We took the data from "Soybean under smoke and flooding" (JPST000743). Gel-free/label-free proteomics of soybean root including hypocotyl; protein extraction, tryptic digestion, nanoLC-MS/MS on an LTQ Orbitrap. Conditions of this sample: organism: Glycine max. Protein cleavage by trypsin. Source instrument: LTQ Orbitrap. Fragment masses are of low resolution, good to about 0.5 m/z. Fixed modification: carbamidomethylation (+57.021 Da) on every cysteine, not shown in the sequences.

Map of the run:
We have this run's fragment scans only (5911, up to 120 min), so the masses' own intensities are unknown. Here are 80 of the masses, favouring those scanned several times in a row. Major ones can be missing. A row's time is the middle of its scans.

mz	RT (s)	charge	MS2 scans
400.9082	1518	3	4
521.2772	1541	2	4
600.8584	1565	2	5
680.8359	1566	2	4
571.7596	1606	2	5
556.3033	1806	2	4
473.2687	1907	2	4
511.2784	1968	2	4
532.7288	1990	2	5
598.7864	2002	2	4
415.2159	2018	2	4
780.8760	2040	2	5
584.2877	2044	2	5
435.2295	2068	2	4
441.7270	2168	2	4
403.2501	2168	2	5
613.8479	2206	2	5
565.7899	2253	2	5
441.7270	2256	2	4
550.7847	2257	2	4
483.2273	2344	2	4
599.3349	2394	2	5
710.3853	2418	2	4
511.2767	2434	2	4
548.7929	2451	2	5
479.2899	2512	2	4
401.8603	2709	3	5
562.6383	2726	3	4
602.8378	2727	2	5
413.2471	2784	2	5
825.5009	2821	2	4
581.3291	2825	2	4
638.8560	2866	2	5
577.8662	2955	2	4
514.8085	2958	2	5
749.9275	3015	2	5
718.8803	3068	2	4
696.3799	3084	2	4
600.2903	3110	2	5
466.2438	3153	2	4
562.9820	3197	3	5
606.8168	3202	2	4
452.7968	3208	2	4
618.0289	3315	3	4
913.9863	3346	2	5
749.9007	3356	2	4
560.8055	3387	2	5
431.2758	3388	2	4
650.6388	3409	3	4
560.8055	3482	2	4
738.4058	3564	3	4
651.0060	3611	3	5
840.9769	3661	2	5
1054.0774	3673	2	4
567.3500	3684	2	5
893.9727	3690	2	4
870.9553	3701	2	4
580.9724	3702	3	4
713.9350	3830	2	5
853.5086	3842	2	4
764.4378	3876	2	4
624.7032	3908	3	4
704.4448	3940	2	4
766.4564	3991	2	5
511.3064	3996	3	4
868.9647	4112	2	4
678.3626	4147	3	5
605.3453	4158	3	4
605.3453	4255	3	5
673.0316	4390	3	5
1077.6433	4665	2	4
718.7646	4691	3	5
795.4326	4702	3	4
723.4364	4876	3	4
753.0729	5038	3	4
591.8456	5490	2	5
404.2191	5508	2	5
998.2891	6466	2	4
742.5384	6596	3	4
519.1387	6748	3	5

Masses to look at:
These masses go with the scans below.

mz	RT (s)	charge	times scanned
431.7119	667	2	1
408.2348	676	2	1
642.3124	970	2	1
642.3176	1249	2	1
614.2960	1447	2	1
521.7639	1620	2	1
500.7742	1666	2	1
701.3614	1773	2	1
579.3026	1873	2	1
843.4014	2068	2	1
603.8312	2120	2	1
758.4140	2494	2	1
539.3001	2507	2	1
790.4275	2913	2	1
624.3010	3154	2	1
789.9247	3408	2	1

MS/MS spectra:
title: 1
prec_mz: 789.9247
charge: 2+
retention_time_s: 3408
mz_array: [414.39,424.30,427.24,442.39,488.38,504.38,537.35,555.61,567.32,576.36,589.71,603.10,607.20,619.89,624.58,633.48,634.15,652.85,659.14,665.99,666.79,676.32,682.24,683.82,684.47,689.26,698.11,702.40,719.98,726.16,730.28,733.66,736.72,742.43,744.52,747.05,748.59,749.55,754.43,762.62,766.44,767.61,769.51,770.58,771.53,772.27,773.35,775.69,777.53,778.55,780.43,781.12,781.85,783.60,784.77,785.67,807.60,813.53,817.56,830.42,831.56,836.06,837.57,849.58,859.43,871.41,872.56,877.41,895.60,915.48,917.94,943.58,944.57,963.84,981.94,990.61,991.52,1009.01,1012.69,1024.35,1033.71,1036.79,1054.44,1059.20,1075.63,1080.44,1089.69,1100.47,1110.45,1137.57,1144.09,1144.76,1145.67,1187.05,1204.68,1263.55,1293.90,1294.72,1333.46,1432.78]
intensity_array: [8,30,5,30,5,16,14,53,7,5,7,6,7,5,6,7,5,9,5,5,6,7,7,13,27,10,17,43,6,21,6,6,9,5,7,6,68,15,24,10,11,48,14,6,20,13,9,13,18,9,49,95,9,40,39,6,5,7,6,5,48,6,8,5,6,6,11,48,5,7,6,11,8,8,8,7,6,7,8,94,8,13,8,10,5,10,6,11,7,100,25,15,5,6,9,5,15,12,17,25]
Proposed sequence: ALTGVIFEPFEEVK
Assignment confidence: 0.99
Peak assignments: y9 (1137.57); parent-H2O^2 (781.12); y8 (1024.35); y6 (748.59); b6 (555.61); b8 (831.56); y7 (877.41); b7 (702.40); b5-H2O (424.30); b5 (442.39); b7-H2O (684.47); b13 (1432.78); y13^2 (754.43); y12^2 (698.11); y4 (504.38); y11 (1293.90); y6+i (749.55); b6-H2O (537.35); y11+i (1294.72); b11 (1204.68); a5 (414.39); y5-H2O (633.48); b8-H2O (813.53); y7-H2O (859.43); b10 (1075.63)

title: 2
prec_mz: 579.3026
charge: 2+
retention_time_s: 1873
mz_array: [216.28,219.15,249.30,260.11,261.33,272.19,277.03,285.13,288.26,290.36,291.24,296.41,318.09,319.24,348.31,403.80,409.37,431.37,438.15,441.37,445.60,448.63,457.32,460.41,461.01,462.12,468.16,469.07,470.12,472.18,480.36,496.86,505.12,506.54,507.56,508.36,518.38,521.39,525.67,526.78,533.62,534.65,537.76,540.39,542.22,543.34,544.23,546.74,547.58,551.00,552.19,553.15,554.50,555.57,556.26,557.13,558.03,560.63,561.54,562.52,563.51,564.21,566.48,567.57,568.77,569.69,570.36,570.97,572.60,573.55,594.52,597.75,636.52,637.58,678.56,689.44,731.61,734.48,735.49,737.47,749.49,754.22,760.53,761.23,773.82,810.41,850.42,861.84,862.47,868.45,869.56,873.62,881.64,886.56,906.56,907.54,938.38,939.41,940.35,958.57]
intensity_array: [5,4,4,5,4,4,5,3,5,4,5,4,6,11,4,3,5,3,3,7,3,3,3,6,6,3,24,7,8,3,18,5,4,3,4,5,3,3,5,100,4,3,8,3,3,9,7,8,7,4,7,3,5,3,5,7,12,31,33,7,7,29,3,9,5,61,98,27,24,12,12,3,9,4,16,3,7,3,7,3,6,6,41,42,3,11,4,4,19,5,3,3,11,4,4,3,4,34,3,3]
Proposed sequence: PVVIANCGQLS
Assignment confidence: 0.99
Peak assignments: parent-H2O^2 (570.36); b9 (939.41); y5 (564.21); y8 (862.47); b5 (480.36); y6 (678.56); b6 (594.52); b4 (409.37); y2 (219.15); b9+i (940.35)

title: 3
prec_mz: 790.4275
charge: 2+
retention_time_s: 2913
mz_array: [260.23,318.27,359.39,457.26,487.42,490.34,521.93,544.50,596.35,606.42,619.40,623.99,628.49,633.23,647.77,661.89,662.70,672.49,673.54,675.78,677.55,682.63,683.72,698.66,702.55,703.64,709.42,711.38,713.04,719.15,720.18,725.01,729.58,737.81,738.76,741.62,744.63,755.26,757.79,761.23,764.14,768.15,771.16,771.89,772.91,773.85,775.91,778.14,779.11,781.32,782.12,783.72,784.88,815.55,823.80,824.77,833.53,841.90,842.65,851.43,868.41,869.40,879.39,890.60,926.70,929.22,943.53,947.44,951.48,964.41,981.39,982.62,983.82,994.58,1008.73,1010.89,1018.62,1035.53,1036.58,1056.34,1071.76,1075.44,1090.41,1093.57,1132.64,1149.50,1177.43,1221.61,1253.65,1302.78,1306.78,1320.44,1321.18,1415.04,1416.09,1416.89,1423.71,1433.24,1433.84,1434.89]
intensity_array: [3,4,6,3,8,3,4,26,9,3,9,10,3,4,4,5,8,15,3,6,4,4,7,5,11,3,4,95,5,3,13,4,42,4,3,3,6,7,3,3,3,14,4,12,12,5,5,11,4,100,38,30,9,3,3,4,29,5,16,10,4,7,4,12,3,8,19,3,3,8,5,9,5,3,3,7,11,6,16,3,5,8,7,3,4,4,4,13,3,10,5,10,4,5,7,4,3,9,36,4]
Proposed sequence: GTPFSFTLGQGQVIK
Assignment confidence: 0.99
Peak assignments: parent-H2O^2 (781.32); y13^2 (711.38); y7 (729.58); b14 (1433.84); b8-H2O (833.53); y5 (544.50); y9 (943.53); b10 (1036.58); y8 (842.65); y6 (672.49); b12 (1221.61); b9-H2O (890.60); b10-H2O (1018.62); y13-H2O^2 (702.55); b13-H2O (1302.78); b8 (851.43); b6-H2O (619.40); y4 (487.42); y3 (359.39); y12-H2O (1306.78); b14+i (1434.89); y2 (260.23); b11 (1093.57); y6+i (673.54); b5 (490.34)

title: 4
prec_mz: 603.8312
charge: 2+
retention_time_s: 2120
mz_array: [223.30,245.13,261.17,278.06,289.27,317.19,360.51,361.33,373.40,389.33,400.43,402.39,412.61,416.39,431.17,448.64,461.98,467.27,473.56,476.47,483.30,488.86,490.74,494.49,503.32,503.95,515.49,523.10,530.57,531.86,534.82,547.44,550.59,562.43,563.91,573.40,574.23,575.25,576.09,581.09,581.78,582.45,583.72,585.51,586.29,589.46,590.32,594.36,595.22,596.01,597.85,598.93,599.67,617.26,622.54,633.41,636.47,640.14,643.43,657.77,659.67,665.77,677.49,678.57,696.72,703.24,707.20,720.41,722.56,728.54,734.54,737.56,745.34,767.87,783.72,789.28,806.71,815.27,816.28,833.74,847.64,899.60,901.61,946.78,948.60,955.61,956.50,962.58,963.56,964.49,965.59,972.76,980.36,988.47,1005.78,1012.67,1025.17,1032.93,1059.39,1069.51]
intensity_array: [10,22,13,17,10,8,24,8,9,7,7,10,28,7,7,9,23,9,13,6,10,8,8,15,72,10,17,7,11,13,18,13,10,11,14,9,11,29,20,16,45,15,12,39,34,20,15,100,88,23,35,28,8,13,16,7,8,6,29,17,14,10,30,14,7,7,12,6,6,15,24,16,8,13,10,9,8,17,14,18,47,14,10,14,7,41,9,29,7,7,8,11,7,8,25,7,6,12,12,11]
Proposed sequence: M[Oxidation]LVIGSQAPFK
Assignment confidence: 0.99
Peak assignments: parent-H2O^2 (594.36); y8 (847.64); y6 (677.49); y7 (734.54); y9 (946.78); y6+i (678.57); b2 (261.17); y10^2 or b5 (530.57); y5-NH3 (573.40)

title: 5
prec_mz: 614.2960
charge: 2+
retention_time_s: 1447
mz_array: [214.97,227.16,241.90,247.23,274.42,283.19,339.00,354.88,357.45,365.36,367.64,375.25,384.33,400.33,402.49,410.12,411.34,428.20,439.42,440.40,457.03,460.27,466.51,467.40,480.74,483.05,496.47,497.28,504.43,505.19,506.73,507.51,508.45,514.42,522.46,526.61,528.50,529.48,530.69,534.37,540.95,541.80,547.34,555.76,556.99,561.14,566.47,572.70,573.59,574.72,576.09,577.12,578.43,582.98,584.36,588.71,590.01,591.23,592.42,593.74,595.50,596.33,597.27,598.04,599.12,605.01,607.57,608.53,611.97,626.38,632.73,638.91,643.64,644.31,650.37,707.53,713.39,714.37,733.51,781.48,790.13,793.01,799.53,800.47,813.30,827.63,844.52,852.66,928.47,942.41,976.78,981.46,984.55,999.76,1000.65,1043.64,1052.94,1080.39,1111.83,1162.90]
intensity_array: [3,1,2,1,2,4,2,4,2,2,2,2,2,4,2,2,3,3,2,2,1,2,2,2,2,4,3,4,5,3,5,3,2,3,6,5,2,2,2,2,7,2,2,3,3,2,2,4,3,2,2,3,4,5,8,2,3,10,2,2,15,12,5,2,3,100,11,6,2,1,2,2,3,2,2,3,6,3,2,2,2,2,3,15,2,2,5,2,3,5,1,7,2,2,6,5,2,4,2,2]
Proposed sequence: LADGASESLHVE
Assignment confidence: 0.99
Peak assignments: parent-H2O^2 (605.01); y7 (800.47); y5 (584.36); b10 (981.46); b9 (844.52); a5 (400.33); b5 (428.20); y9 (928.47); y3 (384.33); b7 (644.31)

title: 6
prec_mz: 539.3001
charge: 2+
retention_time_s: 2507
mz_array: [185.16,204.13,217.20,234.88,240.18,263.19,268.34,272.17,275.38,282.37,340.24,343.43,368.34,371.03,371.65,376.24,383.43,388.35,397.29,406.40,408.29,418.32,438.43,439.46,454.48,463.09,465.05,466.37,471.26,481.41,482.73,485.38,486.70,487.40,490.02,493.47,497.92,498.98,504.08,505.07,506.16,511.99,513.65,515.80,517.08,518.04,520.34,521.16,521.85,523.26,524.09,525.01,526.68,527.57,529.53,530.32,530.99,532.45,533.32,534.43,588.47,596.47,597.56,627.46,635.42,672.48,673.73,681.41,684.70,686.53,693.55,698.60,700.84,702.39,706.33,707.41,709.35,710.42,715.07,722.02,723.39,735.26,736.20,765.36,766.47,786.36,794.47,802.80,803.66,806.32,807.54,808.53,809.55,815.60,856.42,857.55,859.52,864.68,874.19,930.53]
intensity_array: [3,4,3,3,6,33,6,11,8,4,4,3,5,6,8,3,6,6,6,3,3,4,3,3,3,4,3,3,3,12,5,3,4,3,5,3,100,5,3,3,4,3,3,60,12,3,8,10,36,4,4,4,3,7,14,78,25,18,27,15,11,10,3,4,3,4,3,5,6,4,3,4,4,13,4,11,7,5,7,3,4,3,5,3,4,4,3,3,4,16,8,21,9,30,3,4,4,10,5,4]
Proposed sequence: FDLNTVIAGK
Assignment confidence: 0.99
Peak assignments: parent-H2O^2 (530.32); b2 (263.19); y8 (815.60); y7 (702.39); y6 (588.47); y3 (275.38); y4 (388.35); b8-NH3 (857.55); y9 (930.53); y2 (204.13); b6-H2O (672.48); y5 (487.40); b3 (376.24)

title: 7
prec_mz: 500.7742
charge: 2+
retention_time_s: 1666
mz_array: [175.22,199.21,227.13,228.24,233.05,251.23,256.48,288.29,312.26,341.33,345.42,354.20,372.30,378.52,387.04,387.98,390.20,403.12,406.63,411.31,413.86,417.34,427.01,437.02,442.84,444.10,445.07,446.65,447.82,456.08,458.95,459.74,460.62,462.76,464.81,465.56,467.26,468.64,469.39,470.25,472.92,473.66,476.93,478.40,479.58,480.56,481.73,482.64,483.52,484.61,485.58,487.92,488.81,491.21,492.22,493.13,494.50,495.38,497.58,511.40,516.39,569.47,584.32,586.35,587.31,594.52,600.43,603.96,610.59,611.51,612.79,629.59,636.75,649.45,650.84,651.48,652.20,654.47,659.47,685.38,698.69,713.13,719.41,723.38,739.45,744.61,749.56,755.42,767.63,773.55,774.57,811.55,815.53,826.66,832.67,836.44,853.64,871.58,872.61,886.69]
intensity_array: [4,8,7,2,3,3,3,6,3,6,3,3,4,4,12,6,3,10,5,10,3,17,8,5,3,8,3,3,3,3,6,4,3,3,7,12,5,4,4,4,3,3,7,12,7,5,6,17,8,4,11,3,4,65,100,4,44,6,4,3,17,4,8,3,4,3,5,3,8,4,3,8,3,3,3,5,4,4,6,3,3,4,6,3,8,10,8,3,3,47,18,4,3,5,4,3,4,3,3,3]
Proposed sequence: AGGADLVEIR
Assignment confidence: 0.99
Peak assignments: parent-H2O^2 (492.22); y4 (516.39); y3 (417.34); y9^2 (465.56); b6 (485.58); y6 (744.61); y5 (629.59); y2 (288.29); b9 (826.66); y1 (175.22); b5 (372.30); y7 (815.53); y8 (872.61)

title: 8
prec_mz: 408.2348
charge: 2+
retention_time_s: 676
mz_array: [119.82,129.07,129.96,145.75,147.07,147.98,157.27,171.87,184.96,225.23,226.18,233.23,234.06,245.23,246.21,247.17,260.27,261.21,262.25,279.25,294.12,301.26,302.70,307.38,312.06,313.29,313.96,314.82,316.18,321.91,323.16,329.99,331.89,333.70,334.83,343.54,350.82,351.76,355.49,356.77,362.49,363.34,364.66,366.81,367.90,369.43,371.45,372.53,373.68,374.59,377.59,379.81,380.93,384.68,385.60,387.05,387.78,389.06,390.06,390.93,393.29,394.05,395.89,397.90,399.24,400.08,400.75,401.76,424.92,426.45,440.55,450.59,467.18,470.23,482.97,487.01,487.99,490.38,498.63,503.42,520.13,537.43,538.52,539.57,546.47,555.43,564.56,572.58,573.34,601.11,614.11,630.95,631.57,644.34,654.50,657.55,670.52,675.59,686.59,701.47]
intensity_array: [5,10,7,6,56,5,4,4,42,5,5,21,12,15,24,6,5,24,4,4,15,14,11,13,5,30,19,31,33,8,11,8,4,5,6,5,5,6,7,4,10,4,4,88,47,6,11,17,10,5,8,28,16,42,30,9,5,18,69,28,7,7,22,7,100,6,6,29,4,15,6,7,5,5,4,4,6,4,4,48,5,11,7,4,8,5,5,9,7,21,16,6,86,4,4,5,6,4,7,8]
Proposed sequence: LAQIENK
Assignment confidence: 0.99
Peak assignments: parent-H2O^2 (399.24); y5 (631.57); y3 (390.06); y1 (147.07); y4 (503.42); b2 (184.96); y5^2 (316.18); b3 (313.29); y2 (261.21); b4 (426.45); b5-H2O (537.43); y1-H2O (129.07); b5 (555.43); a2 (157.27)

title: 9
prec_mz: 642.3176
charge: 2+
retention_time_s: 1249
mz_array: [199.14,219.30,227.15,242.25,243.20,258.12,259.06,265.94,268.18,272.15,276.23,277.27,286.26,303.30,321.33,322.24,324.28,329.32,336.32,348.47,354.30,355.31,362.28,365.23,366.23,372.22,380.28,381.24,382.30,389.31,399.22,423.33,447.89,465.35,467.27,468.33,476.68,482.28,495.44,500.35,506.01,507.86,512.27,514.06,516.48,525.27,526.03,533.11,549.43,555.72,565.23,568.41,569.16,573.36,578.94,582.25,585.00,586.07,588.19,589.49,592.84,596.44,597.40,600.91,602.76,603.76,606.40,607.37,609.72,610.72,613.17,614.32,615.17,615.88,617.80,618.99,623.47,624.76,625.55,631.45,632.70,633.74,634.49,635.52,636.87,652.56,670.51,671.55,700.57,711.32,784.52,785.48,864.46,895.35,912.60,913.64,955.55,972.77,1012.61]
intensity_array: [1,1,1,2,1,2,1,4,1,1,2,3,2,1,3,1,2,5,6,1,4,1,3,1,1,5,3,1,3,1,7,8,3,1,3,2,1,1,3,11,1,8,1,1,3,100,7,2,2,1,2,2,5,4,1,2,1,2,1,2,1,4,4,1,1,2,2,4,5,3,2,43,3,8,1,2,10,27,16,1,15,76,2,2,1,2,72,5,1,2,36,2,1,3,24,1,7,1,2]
Proposed sequence: FSHQNPPFGPR
Assignment confidence: 0.99
Peak assignments: y9^2 (525.27); parent-H2O^2 (633.74); y6 (670.51); b5 (614.32); y7 (784.52); y8 (912.60); b4 (500.35); b8 (955.55); b3 (372.22); y6+i (671.55); y3 (329.32); b5-NH3 (597.40); b5-H2O (596.44); y5 (573.36); b3-H2O (354.30); b5+i (615.17); y7+i (785.48); b3-H2O+i (355.31); y8+i (913.64)

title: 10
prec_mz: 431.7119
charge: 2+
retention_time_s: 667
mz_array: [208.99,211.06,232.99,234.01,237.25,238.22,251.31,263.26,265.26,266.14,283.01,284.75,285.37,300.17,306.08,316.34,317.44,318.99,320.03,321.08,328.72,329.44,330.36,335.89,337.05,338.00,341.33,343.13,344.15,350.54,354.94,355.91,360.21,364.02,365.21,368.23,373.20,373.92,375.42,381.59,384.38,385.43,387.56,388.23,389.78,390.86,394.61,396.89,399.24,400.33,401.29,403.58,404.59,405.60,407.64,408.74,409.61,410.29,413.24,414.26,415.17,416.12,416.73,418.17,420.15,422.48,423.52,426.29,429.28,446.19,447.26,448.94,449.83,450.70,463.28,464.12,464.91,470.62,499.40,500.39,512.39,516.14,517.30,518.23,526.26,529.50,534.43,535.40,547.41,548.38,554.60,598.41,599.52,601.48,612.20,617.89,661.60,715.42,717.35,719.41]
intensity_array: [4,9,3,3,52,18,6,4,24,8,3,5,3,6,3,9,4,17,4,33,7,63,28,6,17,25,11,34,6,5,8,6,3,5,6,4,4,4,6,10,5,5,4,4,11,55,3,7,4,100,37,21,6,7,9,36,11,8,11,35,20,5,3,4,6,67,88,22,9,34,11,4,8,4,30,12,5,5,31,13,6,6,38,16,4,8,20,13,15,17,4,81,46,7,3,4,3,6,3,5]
Proposed sequence: SGGNFAPGR
Assignment confidence: 0.95
Peak assignments: y4 (400.33); parent-H2O^2 (422.48); y3 (329.44); y4+i (401.29); b5 (463.28); b6 (534.43); y5 (547.41); b5+i (464.12); b4 (316.34)

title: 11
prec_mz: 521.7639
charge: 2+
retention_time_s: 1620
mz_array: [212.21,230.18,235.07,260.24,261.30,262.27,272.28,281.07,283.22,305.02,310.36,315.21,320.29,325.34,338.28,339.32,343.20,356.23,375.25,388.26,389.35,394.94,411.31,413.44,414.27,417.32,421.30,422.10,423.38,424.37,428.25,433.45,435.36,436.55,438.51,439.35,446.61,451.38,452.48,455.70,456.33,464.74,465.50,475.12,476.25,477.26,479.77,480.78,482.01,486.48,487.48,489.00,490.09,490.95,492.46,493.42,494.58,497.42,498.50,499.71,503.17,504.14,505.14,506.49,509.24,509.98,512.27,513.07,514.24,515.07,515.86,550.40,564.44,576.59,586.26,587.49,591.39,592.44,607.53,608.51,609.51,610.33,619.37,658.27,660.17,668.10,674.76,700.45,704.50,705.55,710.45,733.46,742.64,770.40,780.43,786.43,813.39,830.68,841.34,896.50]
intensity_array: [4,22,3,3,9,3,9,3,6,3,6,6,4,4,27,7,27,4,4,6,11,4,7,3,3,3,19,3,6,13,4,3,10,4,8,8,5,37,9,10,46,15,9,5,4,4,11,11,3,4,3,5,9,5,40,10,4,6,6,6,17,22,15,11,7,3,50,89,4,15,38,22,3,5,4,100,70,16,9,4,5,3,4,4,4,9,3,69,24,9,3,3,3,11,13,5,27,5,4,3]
Proposed sequence: DNLIYNYK
Assignment confidence: 0.99
Peak assignments: y4 (587.49); parent-H2O^2 (513.07); y5 (700.45); b4 (456.33); b3 (343.20); y6 (813.39); b2 (230.18); y3 (424.37); a3 (315.21); b5 (619.37); b2-H2O (212.21); b7 (896.50); b6 (733.46)

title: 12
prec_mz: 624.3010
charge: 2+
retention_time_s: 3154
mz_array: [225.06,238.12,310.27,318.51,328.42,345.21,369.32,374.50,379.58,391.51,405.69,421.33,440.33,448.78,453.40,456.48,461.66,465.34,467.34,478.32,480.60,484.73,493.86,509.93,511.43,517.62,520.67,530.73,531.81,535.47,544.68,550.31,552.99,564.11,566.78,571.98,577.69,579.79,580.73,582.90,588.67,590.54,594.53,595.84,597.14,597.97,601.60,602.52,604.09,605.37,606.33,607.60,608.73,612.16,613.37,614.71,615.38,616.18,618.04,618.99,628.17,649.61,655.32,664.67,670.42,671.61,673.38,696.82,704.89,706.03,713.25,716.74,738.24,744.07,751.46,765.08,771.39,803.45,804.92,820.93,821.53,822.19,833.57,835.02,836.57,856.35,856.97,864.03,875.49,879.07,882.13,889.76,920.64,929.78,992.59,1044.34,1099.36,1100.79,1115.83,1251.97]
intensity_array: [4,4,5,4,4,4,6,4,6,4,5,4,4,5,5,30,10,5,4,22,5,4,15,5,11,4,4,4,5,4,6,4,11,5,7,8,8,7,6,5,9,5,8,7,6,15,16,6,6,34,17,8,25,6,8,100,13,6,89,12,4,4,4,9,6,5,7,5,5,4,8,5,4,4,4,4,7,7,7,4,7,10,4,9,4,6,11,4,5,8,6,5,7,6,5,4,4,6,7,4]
Proposed sequence: unknown

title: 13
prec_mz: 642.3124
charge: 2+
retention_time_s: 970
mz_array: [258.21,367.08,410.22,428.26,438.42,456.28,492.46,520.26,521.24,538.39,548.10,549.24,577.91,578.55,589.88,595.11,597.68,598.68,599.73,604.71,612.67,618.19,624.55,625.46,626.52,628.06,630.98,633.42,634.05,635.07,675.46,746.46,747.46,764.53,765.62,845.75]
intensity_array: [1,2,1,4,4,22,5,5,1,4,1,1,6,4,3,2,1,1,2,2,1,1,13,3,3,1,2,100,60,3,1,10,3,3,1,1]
Proposed sequence: EGDHVIIGQCR
Assignment confidence: 0.99
Peak assignments: y6 (746.46); y10^2 (577.91); b5 (538.39); y6+i (747.46); b7 (764.53); b7+i (765.62)

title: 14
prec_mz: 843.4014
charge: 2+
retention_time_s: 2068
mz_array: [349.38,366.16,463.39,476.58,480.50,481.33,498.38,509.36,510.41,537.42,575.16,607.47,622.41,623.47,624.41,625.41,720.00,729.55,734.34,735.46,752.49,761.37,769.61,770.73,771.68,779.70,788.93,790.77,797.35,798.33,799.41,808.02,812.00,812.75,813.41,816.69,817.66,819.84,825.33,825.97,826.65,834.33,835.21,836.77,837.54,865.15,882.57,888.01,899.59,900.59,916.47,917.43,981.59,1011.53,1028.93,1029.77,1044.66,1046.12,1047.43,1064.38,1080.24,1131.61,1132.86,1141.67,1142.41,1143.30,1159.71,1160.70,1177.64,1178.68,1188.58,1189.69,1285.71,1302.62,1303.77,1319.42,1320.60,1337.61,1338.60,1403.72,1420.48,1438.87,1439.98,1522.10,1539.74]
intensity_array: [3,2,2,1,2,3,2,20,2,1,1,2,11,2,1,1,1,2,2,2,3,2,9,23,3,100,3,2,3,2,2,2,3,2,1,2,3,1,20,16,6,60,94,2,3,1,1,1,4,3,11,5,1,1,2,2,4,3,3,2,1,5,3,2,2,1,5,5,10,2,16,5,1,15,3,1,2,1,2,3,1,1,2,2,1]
Proposed sequence: AGPGTNGSQFFICTTK
Assignment confidence: 0.99
Peak assignments: y14^2 (779.70); parent-H2O^2 (834.33); y14-H2O^2 or b9 (770.73); y4 (509.36); y10 (1188.58); y11 (1302.62); y5 (622.41); y7 (916.47); b12 (1177.64); y6 (769.61); y9 (1131.61); b12-NH3 (1160.70); b12-H2O (1159.71); y10+i (1189.69); y8 (1044.66); y11+i (1303.77); b11-NH3 (1047.43); b6-NH3 (481.33); y12 (1403.72); y3 (349.38); b12+i (1178.68); b11 (1064.38); b13-NH3 (1320.60); y4+i (510.41); y5+i (623.47)

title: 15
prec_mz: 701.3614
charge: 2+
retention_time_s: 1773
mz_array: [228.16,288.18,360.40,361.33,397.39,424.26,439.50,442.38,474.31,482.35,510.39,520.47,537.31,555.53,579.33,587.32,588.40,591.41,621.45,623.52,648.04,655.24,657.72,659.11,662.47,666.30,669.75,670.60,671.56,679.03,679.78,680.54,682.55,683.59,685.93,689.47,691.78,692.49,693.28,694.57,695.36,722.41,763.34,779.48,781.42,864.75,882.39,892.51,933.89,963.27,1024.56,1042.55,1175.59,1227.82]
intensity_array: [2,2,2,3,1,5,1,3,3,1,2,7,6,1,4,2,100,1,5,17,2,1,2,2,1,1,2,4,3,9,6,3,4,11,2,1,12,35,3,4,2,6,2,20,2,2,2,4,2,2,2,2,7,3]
Proposed sequence: LLPDAIGTTCGQR
Assignment confidence: 0.99
Peak assignments: y11^2 (588.40); parent-H2O^2 (692.49); y7 (779.48); b6 (623.52); y11 (1175.59); y4 (520.47); y6 (722.41); y5 (621.45); y8 (892.51); b12 (1227.82); b7 (680.54); b10 (1042.55)

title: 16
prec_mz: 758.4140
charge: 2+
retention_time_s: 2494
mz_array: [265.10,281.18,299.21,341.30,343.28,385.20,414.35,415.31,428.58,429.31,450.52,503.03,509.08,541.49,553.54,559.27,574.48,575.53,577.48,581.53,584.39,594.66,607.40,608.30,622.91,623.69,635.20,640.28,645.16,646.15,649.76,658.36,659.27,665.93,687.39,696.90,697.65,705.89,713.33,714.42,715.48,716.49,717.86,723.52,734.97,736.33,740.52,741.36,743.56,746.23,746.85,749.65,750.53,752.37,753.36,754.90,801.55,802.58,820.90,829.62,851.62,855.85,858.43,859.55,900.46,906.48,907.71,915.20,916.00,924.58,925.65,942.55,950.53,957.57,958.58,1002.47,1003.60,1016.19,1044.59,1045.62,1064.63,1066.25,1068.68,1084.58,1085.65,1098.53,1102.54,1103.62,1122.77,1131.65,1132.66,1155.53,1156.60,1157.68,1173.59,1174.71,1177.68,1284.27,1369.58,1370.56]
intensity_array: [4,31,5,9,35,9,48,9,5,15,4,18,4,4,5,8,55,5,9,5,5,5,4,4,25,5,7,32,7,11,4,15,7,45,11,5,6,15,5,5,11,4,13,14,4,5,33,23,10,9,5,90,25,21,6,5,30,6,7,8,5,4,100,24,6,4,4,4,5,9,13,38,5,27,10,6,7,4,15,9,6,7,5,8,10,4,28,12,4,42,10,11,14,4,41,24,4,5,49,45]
Proposed sequence: TGLISSVGNLCAPVK
Assignment confidence: 0.99
Peak assignments: y8 (858.43); parent-H2O^2 (749.65); y5 (574.48); y4 (414.35); y11 (1131.65); b12 (1173.59); b10 (942.55); y3 (343.28); y7 (801.55); b11 (1102.54); y9 (957.57); y12^2 (622.91); b12+i (1174.71); y8+i (859.55); y10 (1044.59); b7 (658.36); b12-NH3 (1156.60); b11+i (1103.62); b12-H2O (1155.53); y6 (687.39); b8 (715.48); b11-NH3 (1085.65); y11+i (1132.66); y9+i (958.58); b10-H2O (924.58); y4+i (415.31); b4 (385.20); y10+i (1045.62); b11-H2O (1084.58); b6 (559.27); b9 (829.62); b7+i (659.27); y7+i (802.58); y5+i (575.53); b12-NH3+i (1157.68); b8+i (716.49)

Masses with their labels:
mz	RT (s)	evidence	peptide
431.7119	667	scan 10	SGGNFAPGR
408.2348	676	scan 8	LAQIENK
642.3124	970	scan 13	EGDHVIIGQCR
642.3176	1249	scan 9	FSHQNPPFGPR
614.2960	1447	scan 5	LADGASESLHVE
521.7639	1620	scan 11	DNLIYNYK
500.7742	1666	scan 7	AGGADLVEIR
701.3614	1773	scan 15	LLPDAIGTTCGQR
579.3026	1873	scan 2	PVVIANCGQLS
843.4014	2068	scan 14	AGPGTNGSQFFICTTK
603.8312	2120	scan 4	M[Oxidation]LVIGSQAPFK
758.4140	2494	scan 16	TGLISSVGNLCAPVK
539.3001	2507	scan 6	FDLNTVIAGK
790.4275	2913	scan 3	GTPFSFTLGQGQVIK
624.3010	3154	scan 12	no label
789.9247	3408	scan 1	ALTGVIFEPFEEVK